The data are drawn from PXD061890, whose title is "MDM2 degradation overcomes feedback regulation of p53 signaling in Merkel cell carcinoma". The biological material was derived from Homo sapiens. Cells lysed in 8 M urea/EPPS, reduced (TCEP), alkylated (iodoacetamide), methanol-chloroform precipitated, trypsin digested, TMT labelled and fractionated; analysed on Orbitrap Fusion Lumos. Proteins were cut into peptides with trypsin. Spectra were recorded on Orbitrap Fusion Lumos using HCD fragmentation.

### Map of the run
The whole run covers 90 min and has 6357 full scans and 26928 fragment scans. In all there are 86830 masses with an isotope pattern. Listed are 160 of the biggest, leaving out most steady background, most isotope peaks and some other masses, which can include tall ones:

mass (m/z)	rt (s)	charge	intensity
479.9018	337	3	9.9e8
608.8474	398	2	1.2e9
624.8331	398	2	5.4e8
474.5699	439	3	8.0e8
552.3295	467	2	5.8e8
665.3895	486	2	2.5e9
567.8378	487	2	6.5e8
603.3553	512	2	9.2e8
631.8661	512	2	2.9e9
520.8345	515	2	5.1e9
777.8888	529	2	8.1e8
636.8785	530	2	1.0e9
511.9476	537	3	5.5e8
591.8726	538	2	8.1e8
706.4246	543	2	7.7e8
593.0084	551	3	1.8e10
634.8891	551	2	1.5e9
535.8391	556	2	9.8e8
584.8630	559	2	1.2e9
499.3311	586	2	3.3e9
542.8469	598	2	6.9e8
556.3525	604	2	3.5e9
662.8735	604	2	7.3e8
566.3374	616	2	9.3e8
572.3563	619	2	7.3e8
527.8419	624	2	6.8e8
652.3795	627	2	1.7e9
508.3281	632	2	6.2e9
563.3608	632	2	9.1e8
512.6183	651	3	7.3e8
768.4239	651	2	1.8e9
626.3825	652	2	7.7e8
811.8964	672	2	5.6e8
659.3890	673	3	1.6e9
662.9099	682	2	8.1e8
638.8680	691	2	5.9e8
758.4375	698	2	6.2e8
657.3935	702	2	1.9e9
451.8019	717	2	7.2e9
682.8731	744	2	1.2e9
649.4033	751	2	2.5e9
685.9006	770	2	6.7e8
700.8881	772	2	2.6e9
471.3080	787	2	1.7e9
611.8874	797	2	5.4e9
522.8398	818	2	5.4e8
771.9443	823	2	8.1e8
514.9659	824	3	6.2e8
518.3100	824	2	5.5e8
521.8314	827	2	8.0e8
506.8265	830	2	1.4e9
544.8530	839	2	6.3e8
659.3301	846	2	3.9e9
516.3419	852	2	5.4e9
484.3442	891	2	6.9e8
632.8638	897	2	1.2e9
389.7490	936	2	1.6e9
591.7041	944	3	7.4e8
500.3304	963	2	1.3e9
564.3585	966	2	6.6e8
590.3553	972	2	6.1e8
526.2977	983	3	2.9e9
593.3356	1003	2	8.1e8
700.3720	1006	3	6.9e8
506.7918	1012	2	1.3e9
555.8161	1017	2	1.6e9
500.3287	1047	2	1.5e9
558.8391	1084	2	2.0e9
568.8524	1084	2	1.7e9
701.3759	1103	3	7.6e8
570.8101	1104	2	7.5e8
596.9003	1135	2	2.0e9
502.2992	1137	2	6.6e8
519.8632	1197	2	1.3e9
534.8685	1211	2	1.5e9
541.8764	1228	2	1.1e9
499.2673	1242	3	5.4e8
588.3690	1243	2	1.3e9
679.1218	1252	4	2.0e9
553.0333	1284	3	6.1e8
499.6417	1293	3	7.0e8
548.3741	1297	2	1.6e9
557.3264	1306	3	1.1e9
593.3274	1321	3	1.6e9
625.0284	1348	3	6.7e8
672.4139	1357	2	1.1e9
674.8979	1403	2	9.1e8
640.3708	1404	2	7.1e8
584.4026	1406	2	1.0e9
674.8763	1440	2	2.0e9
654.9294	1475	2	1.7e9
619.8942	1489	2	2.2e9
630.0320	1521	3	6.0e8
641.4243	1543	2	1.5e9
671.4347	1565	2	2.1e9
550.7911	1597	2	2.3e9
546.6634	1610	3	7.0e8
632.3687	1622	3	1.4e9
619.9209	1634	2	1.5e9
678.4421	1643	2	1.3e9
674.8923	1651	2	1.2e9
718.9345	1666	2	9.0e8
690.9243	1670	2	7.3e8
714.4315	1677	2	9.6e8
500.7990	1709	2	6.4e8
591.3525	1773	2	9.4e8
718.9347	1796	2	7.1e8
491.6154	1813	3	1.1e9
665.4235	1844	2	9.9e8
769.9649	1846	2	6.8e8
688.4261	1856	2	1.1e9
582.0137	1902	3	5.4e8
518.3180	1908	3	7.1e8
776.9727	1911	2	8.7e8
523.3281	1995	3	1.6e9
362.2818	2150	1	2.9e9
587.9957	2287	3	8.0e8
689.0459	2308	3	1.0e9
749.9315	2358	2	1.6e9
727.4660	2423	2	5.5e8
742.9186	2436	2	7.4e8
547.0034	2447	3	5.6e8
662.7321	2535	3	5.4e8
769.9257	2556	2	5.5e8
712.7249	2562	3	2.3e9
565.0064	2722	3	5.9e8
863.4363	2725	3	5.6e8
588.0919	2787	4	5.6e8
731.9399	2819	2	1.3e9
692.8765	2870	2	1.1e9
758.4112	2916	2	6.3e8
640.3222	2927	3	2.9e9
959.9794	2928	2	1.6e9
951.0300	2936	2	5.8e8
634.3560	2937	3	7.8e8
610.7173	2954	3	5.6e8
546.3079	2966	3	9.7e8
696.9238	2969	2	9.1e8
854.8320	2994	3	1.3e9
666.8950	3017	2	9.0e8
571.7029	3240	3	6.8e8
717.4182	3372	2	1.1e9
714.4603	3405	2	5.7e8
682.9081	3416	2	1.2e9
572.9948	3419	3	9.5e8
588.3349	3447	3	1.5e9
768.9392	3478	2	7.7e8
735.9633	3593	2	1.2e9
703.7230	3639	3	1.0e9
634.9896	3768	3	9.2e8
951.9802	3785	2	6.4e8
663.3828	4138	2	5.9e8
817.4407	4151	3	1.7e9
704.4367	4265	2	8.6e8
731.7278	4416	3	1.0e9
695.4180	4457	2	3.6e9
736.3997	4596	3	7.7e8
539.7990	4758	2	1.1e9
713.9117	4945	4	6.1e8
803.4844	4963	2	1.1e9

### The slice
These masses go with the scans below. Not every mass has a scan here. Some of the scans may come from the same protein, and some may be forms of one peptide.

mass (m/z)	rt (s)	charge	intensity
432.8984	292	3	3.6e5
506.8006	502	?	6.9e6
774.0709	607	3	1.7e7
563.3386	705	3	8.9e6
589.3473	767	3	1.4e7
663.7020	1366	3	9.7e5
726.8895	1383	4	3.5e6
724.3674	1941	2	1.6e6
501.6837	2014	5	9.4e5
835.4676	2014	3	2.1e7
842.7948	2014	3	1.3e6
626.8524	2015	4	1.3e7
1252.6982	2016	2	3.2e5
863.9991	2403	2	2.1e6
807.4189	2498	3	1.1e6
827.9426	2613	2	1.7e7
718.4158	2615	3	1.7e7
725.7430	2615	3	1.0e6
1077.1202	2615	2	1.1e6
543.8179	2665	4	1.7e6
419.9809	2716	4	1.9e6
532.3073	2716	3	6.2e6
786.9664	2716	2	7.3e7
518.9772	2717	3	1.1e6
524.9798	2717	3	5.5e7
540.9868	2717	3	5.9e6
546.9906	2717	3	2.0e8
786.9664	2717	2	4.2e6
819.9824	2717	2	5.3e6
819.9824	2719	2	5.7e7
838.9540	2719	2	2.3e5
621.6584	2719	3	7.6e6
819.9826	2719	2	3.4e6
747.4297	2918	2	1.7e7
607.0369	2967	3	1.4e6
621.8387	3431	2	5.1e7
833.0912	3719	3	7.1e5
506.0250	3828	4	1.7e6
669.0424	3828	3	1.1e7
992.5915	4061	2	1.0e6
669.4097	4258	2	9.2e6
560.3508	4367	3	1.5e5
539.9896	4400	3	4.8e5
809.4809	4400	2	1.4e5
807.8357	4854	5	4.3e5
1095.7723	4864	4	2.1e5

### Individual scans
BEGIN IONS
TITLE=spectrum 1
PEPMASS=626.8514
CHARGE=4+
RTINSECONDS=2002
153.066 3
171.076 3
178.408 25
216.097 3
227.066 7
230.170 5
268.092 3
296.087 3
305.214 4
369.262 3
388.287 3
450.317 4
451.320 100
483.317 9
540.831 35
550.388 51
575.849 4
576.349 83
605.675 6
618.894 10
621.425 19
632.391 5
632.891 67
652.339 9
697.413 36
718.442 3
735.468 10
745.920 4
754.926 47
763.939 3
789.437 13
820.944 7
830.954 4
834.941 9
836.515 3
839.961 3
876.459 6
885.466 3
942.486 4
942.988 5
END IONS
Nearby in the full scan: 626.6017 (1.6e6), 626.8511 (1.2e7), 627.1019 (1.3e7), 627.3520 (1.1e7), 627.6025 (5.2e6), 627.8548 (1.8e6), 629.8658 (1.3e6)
Interpretation: (tmtpro)-K(tmtpro)LDDAIEDC(cam)TNAVK(tmtpro), probability 99%
Matched peaks:
451.320	y1
550.388	y2
621.425	y3
735.468	y4
836.515	y5
369.262	b1 2+
483.317	b3 2+
540.831	b4 2+
576.349	b5 2+
632.891	b6 2+
697.413	b7 2+
754.926	b8 2+
834.941	b9 2+
885.466	b10 2+
942.486	b11 2+
718.442	y4-NH3
745.920	b8-H2O 2+
876.459	b10-H2O 2+
216.097	TN internal
305.214	intact tag
942.988	b11 2+ M+1

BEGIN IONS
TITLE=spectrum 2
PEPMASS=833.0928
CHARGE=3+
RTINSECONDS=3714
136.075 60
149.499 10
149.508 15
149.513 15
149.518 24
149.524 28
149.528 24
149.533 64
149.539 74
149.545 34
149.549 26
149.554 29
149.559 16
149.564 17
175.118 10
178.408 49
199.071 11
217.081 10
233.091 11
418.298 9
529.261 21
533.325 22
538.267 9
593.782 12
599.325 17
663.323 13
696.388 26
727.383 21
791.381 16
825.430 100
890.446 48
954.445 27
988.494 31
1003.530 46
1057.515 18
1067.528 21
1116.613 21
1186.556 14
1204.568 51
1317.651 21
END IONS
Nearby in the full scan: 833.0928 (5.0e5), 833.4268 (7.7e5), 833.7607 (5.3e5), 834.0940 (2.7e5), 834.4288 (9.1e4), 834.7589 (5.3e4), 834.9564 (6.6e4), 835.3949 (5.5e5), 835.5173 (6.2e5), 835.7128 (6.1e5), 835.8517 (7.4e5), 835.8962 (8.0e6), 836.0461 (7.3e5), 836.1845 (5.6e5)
Interpretation: (tmtpro)-IDYEYSELILYQNQVM(ox)R, probability 99%
Matched peaks:
175.118	y1
663.323	y5
791.381	y6
954.445	y7
1067.528	y8
418.298	b1
533.325	b2
696.388	b3
825.430	b4
988.494	b5
1204.568	b7
1317.651	b8
599.325	y5-CH4SO
727.383	y6-CH4SO
890.446	y7-CH4SO
1003.530	y8-CH4SO
1116.613	y9-CH4SO
1057.515	b6-H2O
1186.556	b7-H2O
199.071	SE-H2O internal
217.081	SE internal
136.075	immonium Y

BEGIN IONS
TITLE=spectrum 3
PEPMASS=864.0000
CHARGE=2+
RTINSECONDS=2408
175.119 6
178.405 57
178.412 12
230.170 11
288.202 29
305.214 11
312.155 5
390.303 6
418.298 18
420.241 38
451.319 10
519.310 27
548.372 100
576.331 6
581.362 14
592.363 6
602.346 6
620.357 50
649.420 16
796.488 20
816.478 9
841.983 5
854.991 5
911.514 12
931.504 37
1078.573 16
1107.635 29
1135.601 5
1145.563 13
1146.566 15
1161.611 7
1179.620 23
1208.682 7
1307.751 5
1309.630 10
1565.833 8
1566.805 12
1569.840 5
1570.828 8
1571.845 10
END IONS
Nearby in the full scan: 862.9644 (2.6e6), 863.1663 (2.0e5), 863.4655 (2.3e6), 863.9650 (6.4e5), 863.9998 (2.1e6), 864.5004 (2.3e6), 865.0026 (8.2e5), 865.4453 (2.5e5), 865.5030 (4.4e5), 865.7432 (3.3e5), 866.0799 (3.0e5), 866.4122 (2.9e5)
Interpretation: (tmtpro)-DVTPVDFTPK(tmtpro), probability 99%
Matched peaks:
451.319	y1
548.372	y2
649.420	y3
796.488	y4
911.514	y5
1107.635	y7
1208.682	y8
1307.751	y9
420.241	b1
519.310	b2
620.357	b3
816.478	b5
931.504	b6
1078.573	b7
1179.620	b8
602.346	b3-H2O
1161.611	b8-H2O
592.363	a3
854.991	prec-H2O 2+
312.155	PVD internal
305.214	intact tag

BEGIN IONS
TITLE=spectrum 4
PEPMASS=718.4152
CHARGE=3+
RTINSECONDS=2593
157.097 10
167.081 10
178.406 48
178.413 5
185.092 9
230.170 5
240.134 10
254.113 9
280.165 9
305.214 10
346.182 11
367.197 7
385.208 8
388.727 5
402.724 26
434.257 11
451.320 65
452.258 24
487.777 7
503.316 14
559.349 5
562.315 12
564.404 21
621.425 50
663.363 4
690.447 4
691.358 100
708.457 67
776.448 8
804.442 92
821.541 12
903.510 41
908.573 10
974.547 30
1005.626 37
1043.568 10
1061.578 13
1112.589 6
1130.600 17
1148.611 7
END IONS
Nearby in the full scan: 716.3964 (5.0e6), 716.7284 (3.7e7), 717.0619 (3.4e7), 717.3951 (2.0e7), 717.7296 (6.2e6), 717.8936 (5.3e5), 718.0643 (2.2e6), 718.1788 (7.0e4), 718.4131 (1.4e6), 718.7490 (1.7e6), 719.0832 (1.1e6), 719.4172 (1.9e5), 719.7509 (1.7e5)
Interpretation: (tmtpro)-EQEIVASSPSLSGLK(tmtpro), probability 99%
Matched peaks:
451.320	y1
564.404	y2
621.425	y3
708.457	y4
821.541	y5
908.573	y6
1005.626	y7
503.316	y7 2+
434.257	b1
562.315	b2
691.358	b3
804.442	b4
903.510	b5
974.547	b6
1061.578	b7
1148.611	b8
690.447	y4-H2O
1043.568	b7-H2O
1130.600	b8-H2O
663.363	a3
776.448	a4
157.097	SP-CO internal
167.081	SP-H2O internal
185.092	SP internal
385.208	SPSL internal
305.214	intact tag

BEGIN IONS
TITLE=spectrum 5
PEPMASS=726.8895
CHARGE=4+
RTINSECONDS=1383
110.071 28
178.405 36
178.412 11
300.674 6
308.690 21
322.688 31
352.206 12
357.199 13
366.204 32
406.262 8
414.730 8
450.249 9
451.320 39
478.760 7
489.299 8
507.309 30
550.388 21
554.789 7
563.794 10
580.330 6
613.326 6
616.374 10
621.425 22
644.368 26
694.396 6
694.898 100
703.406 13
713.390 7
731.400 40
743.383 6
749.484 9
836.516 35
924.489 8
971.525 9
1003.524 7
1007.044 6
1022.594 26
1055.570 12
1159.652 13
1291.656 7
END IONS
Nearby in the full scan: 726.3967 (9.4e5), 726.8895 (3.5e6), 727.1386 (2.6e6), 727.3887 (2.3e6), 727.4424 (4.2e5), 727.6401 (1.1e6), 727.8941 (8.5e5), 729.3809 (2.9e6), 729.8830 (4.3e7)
Interpretation: (tmtpro)-TTHSPAGTSVQNM(ox)LHWSQAVK(tmtpro), probability 99%
Matched peaks:
451.320	y1
550.388	y2
621.425	y3
749.484	y4
836.516	y5
1022.594	y6
1159.652	y7
580.330	y7 2+
924.489	y13 2+
1003.524	y15 2+
406.262	b1
507.309	b2
644.368	b3
322.688	b3 2+
731.400	b4
366.204	b4 2+
414.730	b5 2+
450.249	b6 2+
478.760	b7 2+
743.383	b12 2+
971.525	y15-CH4SO 2+
489.299	b2-H2O
713.390	b4-H2O
357.199	b4-H2O 2+
563.794	b9-H2O 2+
613.326	b10-H2O 2+
616.374	a3
703.406	a4
110.071	immonium H

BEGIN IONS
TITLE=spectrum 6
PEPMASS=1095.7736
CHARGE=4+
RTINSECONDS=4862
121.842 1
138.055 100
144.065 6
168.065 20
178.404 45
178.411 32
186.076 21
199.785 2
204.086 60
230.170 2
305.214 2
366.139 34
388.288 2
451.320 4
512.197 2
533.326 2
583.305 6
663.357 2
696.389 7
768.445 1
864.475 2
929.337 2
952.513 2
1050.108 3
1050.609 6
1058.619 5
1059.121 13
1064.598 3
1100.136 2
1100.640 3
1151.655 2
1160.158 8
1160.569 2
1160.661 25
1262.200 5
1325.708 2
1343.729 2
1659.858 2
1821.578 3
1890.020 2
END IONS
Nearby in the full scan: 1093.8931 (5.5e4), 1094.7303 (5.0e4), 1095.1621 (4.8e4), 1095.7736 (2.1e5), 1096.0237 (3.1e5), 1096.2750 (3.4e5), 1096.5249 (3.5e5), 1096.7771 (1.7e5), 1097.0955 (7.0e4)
Interpretation: (tmtpro)-YDLPASINFILNK(tmtpro) with an N-glycan of about 2264 Da, composition not settled, probability 90%
Matched peaks:
451.320	y1
583.305	b2
696.389	b3
864.475	b5
1064.598	b7
1325.708	b9
138.055	HexNAc fragment oxonium
144.065	HexNAc fragment oxonium
168.065	HexNAc-2H2O oxonium
186.076	HexNAc-H2O oxonium
204.086	HexNAc oxonium
366.139	HexHexNAc oxonium
512.197	HexHexNAcFuc oxonium
1058.619	Y0 2+
1160.158	Y1 2+
305.214	intact tag
1059.121	Y0 2+ M+1

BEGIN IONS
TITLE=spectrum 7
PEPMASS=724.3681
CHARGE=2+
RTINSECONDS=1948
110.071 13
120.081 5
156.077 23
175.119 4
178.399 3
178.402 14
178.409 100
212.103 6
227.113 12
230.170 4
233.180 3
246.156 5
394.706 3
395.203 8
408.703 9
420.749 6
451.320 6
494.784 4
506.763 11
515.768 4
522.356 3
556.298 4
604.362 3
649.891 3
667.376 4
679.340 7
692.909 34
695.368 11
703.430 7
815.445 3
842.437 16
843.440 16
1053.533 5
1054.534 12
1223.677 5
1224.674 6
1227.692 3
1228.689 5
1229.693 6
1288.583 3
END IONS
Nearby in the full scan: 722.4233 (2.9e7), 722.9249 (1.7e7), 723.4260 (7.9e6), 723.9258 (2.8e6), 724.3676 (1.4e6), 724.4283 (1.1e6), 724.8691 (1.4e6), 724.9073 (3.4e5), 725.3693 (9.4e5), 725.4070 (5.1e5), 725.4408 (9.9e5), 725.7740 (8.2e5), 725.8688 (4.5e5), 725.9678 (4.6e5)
Interpretation: (tmtpro)-FNEFPNPAAH, probability 99%
Matched peaks:
156.077	y1
227.113	y2
395.203	y4
695.368	b3
842.437	b4
1053.533	b6
667.376	a3
110.071	immonium H
120.081	immonium F
843.440	b4 M+1

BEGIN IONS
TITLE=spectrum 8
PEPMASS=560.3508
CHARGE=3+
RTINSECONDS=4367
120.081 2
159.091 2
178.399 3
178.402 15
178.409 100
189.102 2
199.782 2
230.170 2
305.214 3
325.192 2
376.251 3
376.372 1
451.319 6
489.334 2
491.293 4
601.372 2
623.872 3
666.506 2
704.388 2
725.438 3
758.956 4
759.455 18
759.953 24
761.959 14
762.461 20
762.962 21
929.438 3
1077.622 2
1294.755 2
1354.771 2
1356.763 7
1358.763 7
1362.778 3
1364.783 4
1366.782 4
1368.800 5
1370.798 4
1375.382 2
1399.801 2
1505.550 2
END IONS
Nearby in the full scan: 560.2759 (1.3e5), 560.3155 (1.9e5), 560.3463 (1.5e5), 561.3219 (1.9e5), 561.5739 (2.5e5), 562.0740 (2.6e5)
Interpretation: none found

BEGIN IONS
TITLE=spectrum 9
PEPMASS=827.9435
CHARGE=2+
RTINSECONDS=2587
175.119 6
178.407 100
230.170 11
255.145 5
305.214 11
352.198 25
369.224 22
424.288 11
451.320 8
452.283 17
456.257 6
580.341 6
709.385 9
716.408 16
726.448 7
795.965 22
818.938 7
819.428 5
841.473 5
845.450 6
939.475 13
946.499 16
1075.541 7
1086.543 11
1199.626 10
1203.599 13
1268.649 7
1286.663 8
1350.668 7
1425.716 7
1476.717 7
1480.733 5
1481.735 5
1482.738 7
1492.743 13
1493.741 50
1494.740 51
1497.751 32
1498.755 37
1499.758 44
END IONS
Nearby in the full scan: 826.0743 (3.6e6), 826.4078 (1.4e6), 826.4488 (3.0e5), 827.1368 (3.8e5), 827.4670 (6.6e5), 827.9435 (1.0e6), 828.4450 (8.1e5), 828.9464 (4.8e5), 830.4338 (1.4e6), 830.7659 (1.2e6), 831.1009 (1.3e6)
Interpretation: (tmtpro)-FQETEFLSPPR, probability 99%
Matched peaks:
175.119	y1
369.224	y3
456.257	y4
716.408	y6
845.450	y7
946.499	y8
1075.541	y9
1203.599	y10
452.283	b1
580.341	b2
709.385	b3
939.475	b5
1086.543	b6
1199.626	b7
1286.663	b8
255.145	y2-NH3
352.198	y3-NH3
1268.649	b8-H2O
424.288	a1
818.938	prec-H2O 2+
819.428	prec-NH3 2+
305.214	intact tag

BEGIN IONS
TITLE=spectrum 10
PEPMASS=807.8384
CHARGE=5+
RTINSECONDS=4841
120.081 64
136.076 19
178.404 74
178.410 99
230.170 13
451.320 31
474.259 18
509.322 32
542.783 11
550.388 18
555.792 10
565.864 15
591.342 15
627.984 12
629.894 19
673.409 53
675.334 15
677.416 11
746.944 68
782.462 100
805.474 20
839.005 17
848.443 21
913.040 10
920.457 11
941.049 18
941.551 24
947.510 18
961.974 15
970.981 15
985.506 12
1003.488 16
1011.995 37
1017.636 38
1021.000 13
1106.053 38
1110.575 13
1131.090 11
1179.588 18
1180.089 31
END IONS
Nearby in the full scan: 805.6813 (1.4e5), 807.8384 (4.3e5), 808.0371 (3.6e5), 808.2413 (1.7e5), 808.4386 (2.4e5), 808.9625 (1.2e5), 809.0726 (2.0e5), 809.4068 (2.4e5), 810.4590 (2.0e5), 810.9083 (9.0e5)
Interpretation: (tmtpro)-TGQEQVYYVGHSQGTTIGFIAFSQIPELAK(tmtpro)R isolated at M+1, probability 90%
Matched peaks:
1017.636	y6
509.322	y6 2+
565.864	y7 2+
629.894	y8 2+
673.409	y9 2+
746.944	y10 2+
782.462	y11 2+
839.005	y12 2+
941.049	y14 2+
591.342	b3
848.443	b5
947.510	b6
1110.575	b7
1021.000	b16 2+
1106.053	b18 2+
1179.588	b19 2+
1011.995	b16-H2O 2+
120.081	immonium F
136.076	immonium Y
941.551	y14 2+ M+1
1180.089	b19 2+ M+1

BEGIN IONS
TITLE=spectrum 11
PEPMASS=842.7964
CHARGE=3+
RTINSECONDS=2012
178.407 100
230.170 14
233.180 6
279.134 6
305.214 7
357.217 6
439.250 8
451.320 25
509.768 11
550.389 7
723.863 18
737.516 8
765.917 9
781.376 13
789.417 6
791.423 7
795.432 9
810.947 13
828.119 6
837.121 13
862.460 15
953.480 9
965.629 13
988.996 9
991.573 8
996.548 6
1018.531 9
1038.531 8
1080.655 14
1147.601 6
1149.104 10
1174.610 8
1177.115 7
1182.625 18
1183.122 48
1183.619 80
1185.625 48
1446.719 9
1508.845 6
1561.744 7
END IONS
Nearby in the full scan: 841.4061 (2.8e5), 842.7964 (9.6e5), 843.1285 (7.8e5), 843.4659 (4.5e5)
Compared with scan 1, the neutral mass is about 21.99 Da heavier. The peaks in common include scan 1's y1 and y2. Moved by the same mass, divided by the ion's charge: scan 1's b8 2+ to 765.917, b11 2+ to 953.480.
Interpretation: (tmtpro)-K(tmtpro)LDDAIEDC(cam)TNAVK(tmtpro), carrying a sodium ion in place of a proton (+21.982 Da) at an undetermined site, probability 90%
Matched peaks:
451.320	y1
550.389	y2
996.548	y6
1446.719	y10
723.863	y10 2+
1561.744	y11
781.376	y11 2+
737.516	b1
965.629	b3
1080.655	b4
765.917	b8 2+
953.480	b11 2+
988.996	b12 2+
1038.531	b13 2+
837.121	prec-NH3 3+
305.214	intact tag

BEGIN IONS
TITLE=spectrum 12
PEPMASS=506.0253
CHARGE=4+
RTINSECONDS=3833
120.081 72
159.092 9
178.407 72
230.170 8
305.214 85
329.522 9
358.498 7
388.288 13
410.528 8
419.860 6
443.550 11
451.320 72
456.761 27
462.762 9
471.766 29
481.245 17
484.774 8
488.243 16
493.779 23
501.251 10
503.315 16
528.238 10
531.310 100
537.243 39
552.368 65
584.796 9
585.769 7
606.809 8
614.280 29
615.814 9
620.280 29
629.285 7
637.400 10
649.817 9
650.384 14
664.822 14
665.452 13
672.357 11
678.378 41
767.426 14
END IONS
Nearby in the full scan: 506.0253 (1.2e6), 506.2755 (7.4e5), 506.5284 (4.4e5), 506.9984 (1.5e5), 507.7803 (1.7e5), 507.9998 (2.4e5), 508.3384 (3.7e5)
Interpretation: (tmtpro)-PEFLEDPSVLTK(tmtpro), carrying a calcium ion in place of two protons (+37.947 Da) at an undetermined site, probability 90%
Matched peaks:
451.320	y1
552.368	y2
665.452	y3
615.814	y8 2+
672.357	y9 2+
531.310	b2
678.378	b3
606.809	y8-H2O 2+
503.315	a2
650.384	a3
120.081	immonium F
305.214	intact tag

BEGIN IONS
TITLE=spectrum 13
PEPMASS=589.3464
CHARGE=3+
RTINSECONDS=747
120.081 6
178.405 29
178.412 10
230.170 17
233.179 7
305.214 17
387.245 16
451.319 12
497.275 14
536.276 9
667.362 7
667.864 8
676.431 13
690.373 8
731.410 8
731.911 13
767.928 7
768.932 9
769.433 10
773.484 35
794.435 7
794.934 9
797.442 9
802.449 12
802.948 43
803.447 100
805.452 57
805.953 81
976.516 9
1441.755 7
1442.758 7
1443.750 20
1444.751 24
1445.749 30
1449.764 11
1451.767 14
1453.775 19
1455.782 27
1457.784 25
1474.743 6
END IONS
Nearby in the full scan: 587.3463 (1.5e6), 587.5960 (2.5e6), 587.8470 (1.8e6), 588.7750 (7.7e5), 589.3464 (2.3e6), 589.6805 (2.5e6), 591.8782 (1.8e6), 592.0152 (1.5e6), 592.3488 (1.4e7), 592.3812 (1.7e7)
Interpretation: (tmtpro)-PNSSFRPPQK(tmtpro), probability 75%
Matched peaks:
451.319	y1
676.431	y3
773.484	y4
387.245	y4 2+
690.373	b4
497.275	b6 2+
976.516	b6-NH3
120.081	immonium F
305.214	intact tag

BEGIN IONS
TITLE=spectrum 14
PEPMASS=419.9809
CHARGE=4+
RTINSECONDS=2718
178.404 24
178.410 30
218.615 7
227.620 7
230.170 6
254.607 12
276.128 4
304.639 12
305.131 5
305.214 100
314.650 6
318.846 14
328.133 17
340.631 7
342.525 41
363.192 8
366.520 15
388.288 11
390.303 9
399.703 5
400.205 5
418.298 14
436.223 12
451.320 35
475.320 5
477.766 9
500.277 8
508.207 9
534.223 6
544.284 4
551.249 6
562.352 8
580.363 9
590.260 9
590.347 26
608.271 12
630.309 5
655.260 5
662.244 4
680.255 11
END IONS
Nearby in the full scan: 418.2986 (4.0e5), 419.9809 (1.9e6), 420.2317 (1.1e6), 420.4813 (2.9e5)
Interpretation: (tmtpro)-LGDLGAIDEK(tmtpro) and a calcium ion in place of two protons (+37.947 Da), position not fixed by the fragments, probability 90%
Matched peaks:
451.320	y1
580.363	y2
544.284	y7 2+
630.309	y9 2+
418.298	b1
475.320	b2
590.347	b3
390.303	a1
562.352	a3
305.214	intact tag

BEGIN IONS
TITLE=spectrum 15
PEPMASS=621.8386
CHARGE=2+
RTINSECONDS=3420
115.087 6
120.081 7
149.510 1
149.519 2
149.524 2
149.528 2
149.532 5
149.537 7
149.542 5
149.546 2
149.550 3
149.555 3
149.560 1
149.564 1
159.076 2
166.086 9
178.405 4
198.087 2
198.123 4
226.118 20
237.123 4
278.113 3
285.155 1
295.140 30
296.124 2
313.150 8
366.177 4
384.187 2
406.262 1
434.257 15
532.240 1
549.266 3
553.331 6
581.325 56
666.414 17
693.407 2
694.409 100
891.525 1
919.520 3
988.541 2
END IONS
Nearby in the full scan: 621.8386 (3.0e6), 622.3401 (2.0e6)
Interpretation: (tmtpro)-EFLPQSAF, probability 99%
Matched peaks:
166.086	y1
237.123	y2
549.266	y5
434.257	b1
581.325	b2
694.409	b3
919.520	b5
532.240	y5-NH3
988.541	b6-H2O
406.262	a1
553.331	a2
666.414	a3
891.525	a5
159.076	SA internal
198.123	PQ-CO internal
226.118	PQ internal
295.140	PQS-H2O internal
313.150	PQS internal
384.187	PQSA internal
120.081	immonium F

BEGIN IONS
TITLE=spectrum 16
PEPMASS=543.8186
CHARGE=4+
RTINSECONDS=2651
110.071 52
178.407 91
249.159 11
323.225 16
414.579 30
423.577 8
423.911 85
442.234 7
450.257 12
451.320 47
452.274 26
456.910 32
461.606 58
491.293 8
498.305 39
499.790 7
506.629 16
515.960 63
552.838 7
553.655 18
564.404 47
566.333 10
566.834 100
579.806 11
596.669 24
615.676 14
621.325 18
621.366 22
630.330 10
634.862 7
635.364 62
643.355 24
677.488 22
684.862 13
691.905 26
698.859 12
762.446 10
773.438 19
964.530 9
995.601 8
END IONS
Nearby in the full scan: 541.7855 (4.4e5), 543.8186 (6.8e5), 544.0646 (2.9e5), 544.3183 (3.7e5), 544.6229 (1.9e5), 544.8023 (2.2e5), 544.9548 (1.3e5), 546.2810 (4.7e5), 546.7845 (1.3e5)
Interpretation: (tmtpro)-WLGTHVC(cam)THVILK(tmtpro), probability 99%
Matched peaks:
451.320	y1
564.404	y2
677.488	y3
491.293	b1
762.446	b4
450.257	b5 2+
499.790	b6 2+
579.806	b7 2+
630.330	b8 2+
698.859	b9 2+
621.325	b8-H2O 2+
110.071	immonium H

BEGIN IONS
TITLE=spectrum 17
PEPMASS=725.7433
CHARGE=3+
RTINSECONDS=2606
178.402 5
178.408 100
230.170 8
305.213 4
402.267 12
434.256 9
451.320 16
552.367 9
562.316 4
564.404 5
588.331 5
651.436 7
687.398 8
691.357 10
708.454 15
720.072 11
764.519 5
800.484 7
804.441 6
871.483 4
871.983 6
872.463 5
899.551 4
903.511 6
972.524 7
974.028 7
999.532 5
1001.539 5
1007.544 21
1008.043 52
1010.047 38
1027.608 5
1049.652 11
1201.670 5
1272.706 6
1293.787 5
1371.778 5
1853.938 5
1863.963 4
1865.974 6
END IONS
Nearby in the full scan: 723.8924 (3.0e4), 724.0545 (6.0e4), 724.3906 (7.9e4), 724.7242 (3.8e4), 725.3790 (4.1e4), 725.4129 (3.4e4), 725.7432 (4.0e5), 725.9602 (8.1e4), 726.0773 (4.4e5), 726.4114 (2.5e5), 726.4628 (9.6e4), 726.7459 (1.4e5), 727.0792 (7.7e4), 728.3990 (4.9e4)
Interpretation: none found

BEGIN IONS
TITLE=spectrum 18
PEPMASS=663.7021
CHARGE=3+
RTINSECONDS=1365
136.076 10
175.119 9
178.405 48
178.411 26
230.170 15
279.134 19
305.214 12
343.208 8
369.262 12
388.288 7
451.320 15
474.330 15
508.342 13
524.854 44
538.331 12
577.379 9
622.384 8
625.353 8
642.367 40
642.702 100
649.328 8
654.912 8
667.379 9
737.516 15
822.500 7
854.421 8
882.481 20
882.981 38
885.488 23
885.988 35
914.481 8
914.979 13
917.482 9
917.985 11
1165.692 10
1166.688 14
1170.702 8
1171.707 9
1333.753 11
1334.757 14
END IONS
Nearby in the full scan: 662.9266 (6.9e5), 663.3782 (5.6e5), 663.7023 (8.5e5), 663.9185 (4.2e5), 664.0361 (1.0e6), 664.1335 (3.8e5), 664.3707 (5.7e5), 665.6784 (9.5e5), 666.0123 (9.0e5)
Interpretation: (tmtpro)-GM(ox)FPGEQFK(tmtpro)PAR, probability 90%
Matched peaks:
175.119	y1
343.208	y3
1333.753	y9
667.379	y9 2+
642.367	prec-CH4SO 3+
305.214	intact tag
1334.757	y9 M+1

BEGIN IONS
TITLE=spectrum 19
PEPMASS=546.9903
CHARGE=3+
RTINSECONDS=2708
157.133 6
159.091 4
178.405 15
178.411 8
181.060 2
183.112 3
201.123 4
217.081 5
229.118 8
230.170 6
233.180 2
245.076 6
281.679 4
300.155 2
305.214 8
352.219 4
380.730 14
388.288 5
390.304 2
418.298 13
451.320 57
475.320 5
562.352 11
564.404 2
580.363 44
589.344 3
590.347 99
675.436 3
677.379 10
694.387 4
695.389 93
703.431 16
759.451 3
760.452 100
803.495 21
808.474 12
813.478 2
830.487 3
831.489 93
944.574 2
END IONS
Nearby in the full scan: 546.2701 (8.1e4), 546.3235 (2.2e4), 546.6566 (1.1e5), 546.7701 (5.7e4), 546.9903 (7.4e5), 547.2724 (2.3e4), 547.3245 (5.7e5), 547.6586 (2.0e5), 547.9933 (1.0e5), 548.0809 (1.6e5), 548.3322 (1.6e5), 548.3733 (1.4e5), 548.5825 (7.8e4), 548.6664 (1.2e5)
Against scan 14, this peptide measures about 37.95 Da lighter. Recurring here: scan 14's b1, b2, b3, y1 and y2.
Interpretation: (tmtpro)-LGDLGAIDEK(tmtpro), probability 99%
Matched peaks:
451.320	y1
580.363	y2
695.389	y3
808.474	y4
418.298	b1
475.320	b2
590.347	b3
703.431	b4
760.452	b5
831.489	b6
944.574	b7
281.679	y2-H2O 2+
677.379	y3-H2O
813.478	b6-H2O
390.304	a1
562.352	a3
675.436	a4
803.495	a6
201.123	DL-CO internal
217.081	DE-CO internal
229.118	DL internal
245.076	DE internal
300.155	AID internal
305.214	intact tag

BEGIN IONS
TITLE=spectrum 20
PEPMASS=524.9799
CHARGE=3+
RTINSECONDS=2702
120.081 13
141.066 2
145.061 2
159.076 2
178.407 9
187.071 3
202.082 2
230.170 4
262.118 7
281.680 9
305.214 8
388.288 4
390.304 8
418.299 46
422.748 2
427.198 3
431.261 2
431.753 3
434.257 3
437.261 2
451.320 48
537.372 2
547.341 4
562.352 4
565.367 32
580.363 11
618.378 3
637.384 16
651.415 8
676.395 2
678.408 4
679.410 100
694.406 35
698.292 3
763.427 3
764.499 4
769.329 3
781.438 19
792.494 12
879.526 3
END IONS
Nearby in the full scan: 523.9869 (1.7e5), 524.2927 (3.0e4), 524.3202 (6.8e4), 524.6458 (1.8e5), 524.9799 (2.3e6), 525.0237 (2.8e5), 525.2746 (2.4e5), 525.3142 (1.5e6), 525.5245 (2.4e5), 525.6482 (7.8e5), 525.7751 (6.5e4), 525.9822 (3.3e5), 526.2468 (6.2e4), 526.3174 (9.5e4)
Interpretation: (tmtpro)-IFNLSGGEK(tmtpro), probability 99%
Matched peaks:
451.320	y1
580.363	y2
637.384	y3
694.406	y4
781.438	y5
418.299	b1
565.367	b2
679.410	b3
792.494	b4
879.526	b5
562.352	y2-H2O
281.680	y2-H2O 2+
676.395	y4-H2O
763.427	y5-H2O
390.304	a1
537.372	a2
651.415	a3
764.499	a4
145.061	SG internal
159.076	GE-CO internal
187.071	GE internal
202.082	SGG internal
262.118	FN internal
120.081	immonium F
305.214	intact tag

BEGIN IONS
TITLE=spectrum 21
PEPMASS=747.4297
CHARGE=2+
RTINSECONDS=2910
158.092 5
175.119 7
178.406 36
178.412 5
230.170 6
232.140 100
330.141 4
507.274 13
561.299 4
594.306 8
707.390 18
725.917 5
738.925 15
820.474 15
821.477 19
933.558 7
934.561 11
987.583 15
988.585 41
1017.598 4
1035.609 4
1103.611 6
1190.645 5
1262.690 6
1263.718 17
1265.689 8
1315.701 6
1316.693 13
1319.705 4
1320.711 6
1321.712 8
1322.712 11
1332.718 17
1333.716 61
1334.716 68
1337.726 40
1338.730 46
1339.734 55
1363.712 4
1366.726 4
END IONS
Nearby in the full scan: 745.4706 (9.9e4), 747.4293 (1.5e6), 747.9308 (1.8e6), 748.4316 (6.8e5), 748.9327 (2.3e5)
Interpretation: (tmtpro)-SDSILLTLDGR, probability 99%
Matched peaks:
175.119	y1
232.140	y2
561.299	y5
987.583	y9
507.274	b2
594.306	b3
707.390	b4
820.474	b5
933.558	b6
158.092	y1-NH3
330.141	y3-NH3

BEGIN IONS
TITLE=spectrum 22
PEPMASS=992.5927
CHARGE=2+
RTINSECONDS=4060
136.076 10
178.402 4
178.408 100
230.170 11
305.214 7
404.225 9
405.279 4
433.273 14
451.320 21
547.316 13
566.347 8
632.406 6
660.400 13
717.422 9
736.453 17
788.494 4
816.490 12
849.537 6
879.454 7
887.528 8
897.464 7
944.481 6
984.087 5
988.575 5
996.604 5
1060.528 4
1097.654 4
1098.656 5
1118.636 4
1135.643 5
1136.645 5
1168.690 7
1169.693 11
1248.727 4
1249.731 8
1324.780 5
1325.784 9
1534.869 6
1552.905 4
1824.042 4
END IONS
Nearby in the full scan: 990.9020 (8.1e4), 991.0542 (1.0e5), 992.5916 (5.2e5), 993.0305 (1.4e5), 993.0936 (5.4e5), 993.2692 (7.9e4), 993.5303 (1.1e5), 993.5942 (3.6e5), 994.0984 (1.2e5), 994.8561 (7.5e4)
Interpretation: (tmtpro)-QNIGVATFIGLDK(tmtpro), probability 99%
Matched peaks:
451.320	y1
566.347	y2
736.453	y4
849.537	y5
996.604	y6
1097.654	y7
1168.690	y8
1324.780	y10
433.273	b1
547.316	b2
660.400	b3
717.422	b4
816.490	b5
887.528	b6
988.575	b7
1135.643	b8
1248.727	b9
1534.869	y12-NH3
405.279	a1
632.406	a3
788.494	a5
305.214	intact tag
1098.656	y7 M+1
1136.645	b8 M+1

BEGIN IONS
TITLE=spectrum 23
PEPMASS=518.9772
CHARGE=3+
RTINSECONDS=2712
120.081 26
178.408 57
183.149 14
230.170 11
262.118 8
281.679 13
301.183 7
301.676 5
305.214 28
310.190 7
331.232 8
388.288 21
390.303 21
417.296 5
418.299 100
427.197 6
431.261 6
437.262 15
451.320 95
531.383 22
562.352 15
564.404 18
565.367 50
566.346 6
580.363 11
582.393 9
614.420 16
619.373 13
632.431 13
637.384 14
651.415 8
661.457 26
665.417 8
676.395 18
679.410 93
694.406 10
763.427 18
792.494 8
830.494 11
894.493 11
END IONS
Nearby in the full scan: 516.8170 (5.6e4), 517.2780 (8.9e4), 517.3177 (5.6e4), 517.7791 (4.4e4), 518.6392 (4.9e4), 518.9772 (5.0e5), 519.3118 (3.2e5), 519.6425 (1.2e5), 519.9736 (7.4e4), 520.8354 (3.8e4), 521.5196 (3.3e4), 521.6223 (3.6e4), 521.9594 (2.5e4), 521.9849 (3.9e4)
Interpretation: unassigned

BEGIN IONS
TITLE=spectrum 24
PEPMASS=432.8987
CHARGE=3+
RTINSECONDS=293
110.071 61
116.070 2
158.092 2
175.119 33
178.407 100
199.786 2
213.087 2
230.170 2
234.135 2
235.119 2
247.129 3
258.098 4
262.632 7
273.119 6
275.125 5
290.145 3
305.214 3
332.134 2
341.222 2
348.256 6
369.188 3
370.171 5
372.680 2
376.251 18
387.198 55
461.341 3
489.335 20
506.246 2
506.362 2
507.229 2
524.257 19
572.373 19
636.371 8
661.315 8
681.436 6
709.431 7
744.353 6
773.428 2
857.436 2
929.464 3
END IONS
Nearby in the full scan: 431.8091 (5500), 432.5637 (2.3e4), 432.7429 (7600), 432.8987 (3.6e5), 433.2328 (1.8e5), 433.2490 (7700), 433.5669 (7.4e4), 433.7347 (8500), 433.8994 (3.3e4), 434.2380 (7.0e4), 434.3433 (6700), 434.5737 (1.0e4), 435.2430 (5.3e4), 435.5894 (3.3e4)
Interpretation: (tmtpro)-ALM(ox)HHPDR, probability 99%
Matched peaks:
175.119	y1
290.145	y2
387.198	y3
524.257	y4
262.632	y4 2+
661.315	y5
376.251	b1
489.335	b2
636.371	b3
773.428	b4
158.092	y1-NH3
273.119	y2-NH3
369.188	y3-H2O
370.171	y3-NH3
506.246	y4-H2O
507.229	y4-NH3
744.353	y6-CH4SO
857.436	y7-CH4SO
572.373	b3-CH4SO
709.431	b4-CH4SO
348.256	a1
461.341	a2
213.087	PD internal
235.119	HP internal
247.129	HH-CO internal
275.125	HH internal
110.071	immonium H
305.214	intact tag

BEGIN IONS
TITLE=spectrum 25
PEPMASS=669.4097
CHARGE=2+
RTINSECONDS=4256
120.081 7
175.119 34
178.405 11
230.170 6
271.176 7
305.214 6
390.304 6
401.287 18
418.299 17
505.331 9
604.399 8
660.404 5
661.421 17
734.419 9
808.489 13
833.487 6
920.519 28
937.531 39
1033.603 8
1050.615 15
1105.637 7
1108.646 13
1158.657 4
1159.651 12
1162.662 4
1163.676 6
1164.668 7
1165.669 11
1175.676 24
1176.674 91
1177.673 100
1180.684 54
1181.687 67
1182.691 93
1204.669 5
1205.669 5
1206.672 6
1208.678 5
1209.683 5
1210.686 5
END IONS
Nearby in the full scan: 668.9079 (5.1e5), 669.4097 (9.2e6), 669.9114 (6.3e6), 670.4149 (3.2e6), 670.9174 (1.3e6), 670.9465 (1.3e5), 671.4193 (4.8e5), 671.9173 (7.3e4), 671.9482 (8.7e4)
Interpretation: (tmtpro)-LSVGFELLR, probability 99%
Matched peaks:
175.119	y1
401.287	y3
734.419	y6
833.487	y7
920.519	y8
418.299	b1
505.331	b2
604.399	b3
661.421	b4
808.489	b5
937.531	b6
1050.615	b7
271.176	y2-NH3
390.304	a1
660.404	prec-H2O 2+
120.081	immonium F
305.214	intact tag

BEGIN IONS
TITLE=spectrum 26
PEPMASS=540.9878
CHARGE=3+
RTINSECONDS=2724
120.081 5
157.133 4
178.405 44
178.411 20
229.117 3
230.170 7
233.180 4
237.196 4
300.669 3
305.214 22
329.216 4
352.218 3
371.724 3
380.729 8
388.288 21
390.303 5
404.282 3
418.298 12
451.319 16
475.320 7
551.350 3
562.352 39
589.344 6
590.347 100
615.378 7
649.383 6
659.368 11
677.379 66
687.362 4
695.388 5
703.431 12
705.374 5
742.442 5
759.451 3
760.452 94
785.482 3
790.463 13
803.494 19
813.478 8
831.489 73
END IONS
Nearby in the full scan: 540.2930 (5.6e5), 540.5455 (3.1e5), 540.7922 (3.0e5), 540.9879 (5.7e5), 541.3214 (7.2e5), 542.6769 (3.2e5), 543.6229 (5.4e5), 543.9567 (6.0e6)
Relative to scan 19, the neutral mass is about 18.01 Da lighter. Shared peaks include scan 19's b1, b2, b3, b4, b5, b6 and y1. Moved by the same mass: scan 19's y2 to 562.352, y3 to 677.379, y4 to 790.463.
Interpretation: (tmtpro)-LGDLGAIDE(-h2o)K(tmtpro), probability 85%
Matched peaks:
451.319	y1
562.352	y2
677.379	y3
790.463	y4
418.298	b1
475.320	b2
590.347	b3
703.431	b4
760.452	b5
831.489	b6
659.368	y3-H2O
742.442	b5-H2O
813.478	b6-H2O
390.303	a1
803.494	a6
229.117	DL internal
305.214	intact tag

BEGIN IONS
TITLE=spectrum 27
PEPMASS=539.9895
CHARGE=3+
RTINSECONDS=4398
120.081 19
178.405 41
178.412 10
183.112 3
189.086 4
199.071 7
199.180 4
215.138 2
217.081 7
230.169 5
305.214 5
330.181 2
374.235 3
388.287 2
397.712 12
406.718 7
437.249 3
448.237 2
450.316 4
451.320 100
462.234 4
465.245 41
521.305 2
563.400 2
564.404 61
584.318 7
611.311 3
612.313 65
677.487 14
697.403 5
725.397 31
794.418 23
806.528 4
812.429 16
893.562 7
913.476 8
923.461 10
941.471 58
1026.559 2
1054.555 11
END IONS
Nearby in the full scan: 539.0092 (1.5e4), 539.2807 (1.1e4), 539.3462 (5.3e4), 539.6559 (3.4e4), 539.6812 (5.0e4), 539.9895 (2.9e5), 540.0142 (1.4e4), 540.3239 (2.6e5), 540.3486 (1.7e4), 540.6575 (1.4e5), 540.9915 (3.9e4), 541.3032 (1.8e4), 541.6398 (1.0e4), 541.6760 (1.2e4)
Interpretation: (tmtpro)-C(cam)FLSELIK(tmtpro), probability 99%
Matched peaks:
451.320	y1
564.404	y2
677.487	y3
806.528	y4
893.562	y5
465.245	b1
612.313	b2
725.397	b3
812.429	b4
941.471	b5
1054.555	b6
794.418	b4-H2O
923.461	b5-H2O
437.249	a1
584.318	a2
697.403	a3
913.476	a5
1026.559	a6
189.086	SE-CO internal
199.071	SE-H2O internal
217.081	SE internal
120.081	immonium F
305.214	intact tag

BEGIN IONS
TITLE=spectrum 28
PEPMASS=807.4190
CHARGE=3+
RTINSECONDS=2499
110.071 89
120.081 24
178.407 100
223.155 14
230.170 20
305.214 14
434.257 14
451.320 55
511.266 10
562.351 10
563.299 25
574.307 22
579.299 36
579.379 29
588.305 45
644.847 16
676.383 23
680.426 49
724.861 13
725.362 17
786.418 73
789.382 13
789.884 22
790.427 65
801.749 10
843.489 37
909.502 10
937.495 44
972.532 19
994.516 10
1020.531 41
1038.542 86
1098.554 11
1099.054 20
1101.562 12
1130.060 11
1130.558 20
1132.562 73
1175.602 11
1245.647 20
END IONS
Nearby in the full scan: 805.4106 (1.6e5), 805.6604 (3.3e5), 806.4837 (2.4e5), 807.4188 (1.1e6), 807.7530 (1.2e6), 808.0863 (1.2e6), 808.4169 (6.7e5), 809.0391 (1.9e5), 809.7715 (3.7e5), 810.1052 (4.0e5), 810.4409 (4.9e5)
Interpretation: (tmtpro)-EELNFTHIC(cam)EYTQK(tmtpro), probability 99%
Matched peaks:
451.320	y1
579.379	y2
680.426	y3
843.489	y4
972.532	y5
1132.562	y6
1245.647	y7
434.257	b1
563.299	b2
676.383	b3
790.427	b4
937.495	b5
1038.542	b6
1175.602	b7
588.305	b7 2+
644.847	b8 2+
724.861	b9 2+
789.382	b10 2+
562.351	y2-NH3
1020.531	b6-H2O
579.299	b7-H2O 2+
909.502	a5
801.749	prec-NH3 3+
110.071	immonium H
120.081	immonium F
305.214	intact tag
725.362	b9 2+ M+1
789.884	b10 2+ M+1

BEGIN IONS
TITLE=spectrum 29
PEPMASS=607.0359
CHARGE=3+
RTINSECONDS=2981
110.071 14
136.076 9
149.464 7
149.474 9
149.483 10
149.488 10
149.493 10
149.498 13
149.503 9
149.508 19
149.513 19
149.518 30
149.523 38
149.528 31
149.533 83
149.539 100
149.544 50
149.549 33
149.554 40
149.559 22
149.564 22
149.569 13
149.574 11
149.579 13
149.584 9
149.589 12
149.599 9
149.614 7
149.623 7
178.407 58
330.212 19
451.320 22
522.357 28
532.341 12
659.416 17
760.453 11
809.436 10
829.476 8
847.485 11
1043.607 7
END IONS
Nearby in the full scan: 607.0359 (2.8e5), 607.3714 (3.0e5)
Interpretation: (tmtpro)-NLLDSLTVHAK(tmtpro), probability 99%
Matched peaks:
451.320	y1
522.357	y2
659.416	y3
330.212	y3 2+
532.341	b2
760.453	b4
847.485	b5
829.476	b5-H2O
1043.607	b7-H2O
110.071	immonium H

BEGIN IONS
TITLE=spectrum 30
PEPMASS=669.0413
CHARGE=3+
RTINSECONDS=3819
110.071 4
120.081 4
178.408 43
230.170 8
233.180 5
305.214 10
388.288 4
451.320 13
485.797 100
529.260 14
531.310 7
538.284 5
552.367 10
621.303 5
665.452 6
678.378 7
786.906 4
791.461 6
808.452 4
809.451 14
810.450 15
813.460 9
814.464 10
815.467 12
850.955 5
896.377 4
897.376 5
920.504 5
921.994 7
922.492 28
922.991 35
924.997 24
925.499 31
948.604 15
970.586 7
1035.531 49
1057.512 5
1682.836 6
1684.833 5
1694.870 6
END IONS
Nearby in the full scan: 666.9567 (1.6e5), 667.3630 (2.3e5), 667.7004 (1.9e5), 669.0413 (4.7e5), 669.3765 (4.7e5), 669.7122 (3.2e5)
Interpretation: (tmtpro)-PEFLEDPSVLTK(tmtpro) and a sodium ion in place of a proton (+21.982 Da), position not fixed by the fragments, probability 40%
Matched peaks:
451.320	y1
552.367	y2
665.452	y3
948.604	y6
531.310	b2
678.378	b3
791.461	b4
920.504	b5
1057.512	b6
120.081	immonium F
305.214	intact tag

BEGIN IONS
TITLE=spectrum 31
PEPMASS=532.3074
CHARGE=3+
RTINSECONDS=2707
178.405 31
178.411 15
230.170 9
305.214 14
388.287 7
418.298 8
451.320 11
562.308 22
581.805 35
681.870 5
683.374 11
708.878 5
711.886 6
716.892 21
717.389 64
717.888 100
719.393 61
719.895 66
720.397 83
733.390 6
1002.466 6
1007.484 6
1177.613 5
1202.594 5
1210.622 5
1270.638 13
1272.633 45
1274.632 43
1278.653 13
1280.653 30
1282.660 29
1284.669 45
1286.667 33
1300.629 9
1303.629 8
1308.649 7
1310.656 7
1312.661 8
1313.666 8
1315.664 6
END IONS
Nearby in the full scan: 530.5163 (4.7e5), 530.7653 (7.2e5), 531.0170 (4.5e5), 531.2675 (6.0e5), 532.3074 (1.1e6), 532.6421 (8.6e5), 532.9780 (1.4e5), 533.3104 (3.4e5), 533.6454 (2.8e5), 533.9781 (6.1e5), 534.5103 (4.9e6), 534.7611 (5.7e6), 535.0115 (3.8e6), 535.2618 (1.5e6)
Interpretation: not identified

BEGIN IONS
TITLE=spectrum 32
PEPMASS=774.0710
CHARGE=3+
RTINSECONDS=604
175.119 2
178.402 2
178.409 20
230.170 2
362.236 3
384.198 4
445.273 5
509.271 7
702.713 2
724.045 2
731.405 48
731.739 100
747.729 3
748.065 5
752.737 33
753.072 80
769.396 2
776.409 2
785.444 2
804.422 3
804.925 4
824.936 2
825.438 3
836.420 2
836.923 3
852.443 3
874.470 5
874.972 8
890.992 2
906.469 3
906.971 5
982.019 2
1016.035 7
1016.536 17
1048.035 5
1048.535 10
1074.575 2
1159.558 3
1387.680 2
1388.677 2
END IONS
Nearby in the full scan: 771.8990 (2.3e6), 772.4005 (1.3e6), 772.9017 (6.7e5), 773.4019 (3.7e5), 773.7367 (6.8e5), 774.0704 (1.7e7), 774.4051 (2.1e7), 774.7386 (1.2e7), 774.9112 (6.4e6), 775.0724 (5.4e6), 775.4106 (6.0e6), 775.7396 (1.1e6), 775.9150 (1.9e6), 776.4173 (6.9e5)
Interpretation: not identified

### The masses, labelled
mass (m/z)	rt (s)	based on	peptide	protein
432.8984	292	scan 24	(tmtpro)-ALM(ox)HHPDR	DNAJC7
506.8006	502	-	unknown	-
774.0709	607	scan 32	unknown	-
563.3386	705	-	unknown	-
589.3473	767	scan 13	(tmtpro)-PNSSFRPPQK(tmtpro) (uncertain)	PAK6, if the peptide is right
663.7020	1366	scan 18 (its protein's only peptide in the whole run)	(tmtpro)-GM(ox)FPGEQFK(tmtpro)PAR	AGPAT3 (rests on one peptide)
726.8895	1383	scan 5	(tmtpro)-TTHSPAGTSVQNM(ox)LHWSQAVK(tmtpro)	LIPA
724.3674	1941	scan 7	(tmtpro)-FNEFPNPAAH	MED23
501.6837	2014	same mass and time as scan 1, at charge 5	(tmtpro)-K(tmtpro)LDDAIEDC(cam)TNAVK(tmtpro)	DNAJC7
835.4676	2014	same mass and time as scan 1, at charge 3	(tmtpro)-K(tmtpro)LDDAIEDC(cam)TNAVK(tmtpro)	DNAJC7
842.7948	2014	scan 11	(tmtpro)-K(tmtpro)LDDAIEDC(cam)TNAVK(tmtpro), carrying a sodium ion in place of a proton (+21.982 Da) at an undetermined site	DNAJC7
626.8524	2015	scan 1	(tmtpro)-K(tmtpro)LDDAIEDC(cam)TNAVK(tmtpro)	DNAJC7
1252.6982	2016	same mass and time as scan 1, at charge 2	(tmtpro)-K(tmtpro)LDDAIEDC(cam)TNAVK(tmtpro)	DNAJC7
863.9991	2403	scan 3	(tmtpro)-DVTPVDFTPK(tmtpro)	GPATCH1
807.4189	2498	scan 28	(tmtpro)-EELNFTHIC(cam)EYTQK(tmtpro)	UTP25
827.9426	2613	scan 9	(tmtpro)-FQETEFLSPPR	TMPO
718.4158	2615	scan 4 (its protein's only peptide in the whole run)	(tmtpro)-EQEIVASSPSLSGLK(tmtpro)	PRIM2 (rests on one peptide)
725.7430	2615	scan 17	unknown	-
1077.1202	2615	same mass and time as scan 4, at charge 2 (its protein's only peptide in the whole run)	(tmtpro)-EQEIVASSPSLSGLK(tmtpro)	PRIM2 (rests on one peptide)
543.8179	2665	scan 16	(tmtpro)-WLGTHVC(cam)THVILK(tmtpro)	LIPA
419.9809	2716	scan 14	(tmtpro)-LGDLGAIDEK(tmtpro) with a calcium ion in place of two protons (+37.947 Da) (unlocalised)	SMC4
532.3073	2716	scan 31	unknown	-
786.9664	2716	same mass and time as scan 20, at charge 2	(tmtpro)-IFNLSGGEK(tmtpro)	SMC4
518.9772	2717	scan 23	unknown	-
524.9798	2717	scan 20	(tmtpro)-IFNLSGGEK(tmtpro)	SMC4
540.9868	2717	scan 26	(tmtpro)-LGDLGAIDE(-h2o)K(tmtpro)	SMC4
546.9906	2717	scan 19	(tmtpro)-LGDLGAIDEK(tmtpro)	SMC4
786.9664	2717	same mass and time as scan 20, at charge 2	(tmtpro)-IFNLSGGEK(tmtpro)	SMC4
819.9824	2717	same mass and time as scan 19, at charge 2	(tmtpro)-LGDLGAIDEK(tmtpro)	SMC4
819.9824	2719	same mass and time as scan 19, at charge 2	(tmtpro)-LGDLGAIDEK(tmtpro)	SMC4
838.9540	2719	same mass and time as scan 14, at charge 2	(tmtpro)-LGDLGAIDEK(tmtpro) with a calcium ion in place of two protons (+37.947 Da) (unlocalised)	SMC4
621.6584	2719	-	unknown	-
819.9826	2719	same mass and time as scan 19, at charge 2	(tmtpro)-LGDLGAIDEK(tmtpro)	SMC4
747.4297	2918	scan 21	(tmtpro)-SDSILLTLDGR	PAK6
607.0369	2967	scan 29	(tmtpro)-NLLDSLTVHAK(tmtpro)	MED23
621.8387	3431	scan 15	(tmtpro)-EFLPQSAF	LIPA
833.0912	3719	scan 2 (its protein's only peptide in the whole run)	(tmtpro)-IDYEYSELILYQNQVM(ox)R	NAA16 (rests on one peptide)
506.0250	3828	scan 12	(tmtpro)-PEFLEDPSVLTK(tmtpro) and a calcium ion in place of two protons (+37.947 Da), position not fixed by the fragments	TMPO
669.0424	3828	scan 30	(tmtpro)-PEFLEDPSVLTK(tmtpro), carrying a sodium ion in place of a proton (+21.982 Da) at an undetermined site (only a guess)	TMPO, if the peptide is right
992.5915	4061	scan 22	(tmtpro)-QNIGVATFIGLDK(tmtpro)	SMC4
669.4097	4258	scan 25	(tmtpro)-LSVGFELLR	GPATCH1
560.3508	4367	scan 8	unknown	-
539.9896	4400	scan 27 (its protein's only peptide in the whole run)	(tmtpro)-C(cam)FLSELIK(tmtpro)	FAM86B1 (or a close relative) (rests on one peptide)
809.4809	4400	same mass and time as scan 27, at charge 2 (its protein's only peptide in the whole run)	(tmtpro)-C(cam)FLSELIK(tmtpro)	FAM86B1 (or a close relative) (rests on one peptide)
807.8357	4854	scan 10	(tmtpro)-TGQEQVYYVGHSQGTTIGFIAFSQIPELAK(tmtpro)R isolated at M+1	LIPA
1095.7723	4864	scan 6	(tmtpro)-YDLPASINFILNK(tmtpro), glycosylated (about 2264 Da of glycan, composition uncertain)	LIPA

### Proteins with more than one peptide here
- Scans 1, 11 and 24: 2 peptides of DnaJ homolog subfamily C member 7 (DNAJC7, Q99615). These scans cover residues 309-322 and 405-412 of its 494 residues.
- Scans 3 and 25: 2 peptides of G patch domain-containing protein 1 (GPATCH1, Q9BRR8). These scans cover residues 153-161 and 221-230 of its 931 residues.
- Scans 5, 6, 10, 15 and 16: 5 peptides of Lysosomal acid lipase/cholesteryl ester hydrolase (LIPA, P38571). These scans cover residues 150-193, 232-239, 242-254 and 281-301 of its 399 residues.
- Scans 7 and 29: 2 peptides of Mediator of RNA polymerase II transcription subunit 23 (MED23, Q9ULK4). These scans cover residues 526-536 and 1094-1103 of its 1368 residues.
- Scans 9 and 12: 2 peptides of Lamina-associated polypeptide 2, isoform alpha (TMPO, P42166). These scans cover residues 2-13 and 417-427 of its 694 residues. Scan 30 may belong here too.
- Scans 14, 19, 20, 22 and 26: 3 peptides of Structural maintenance of chromosomes protein 4 (SMC4, Q9NTJ3). These scans cover residues 619-628, 661-673 and 1188-1196 of its 1288 residues.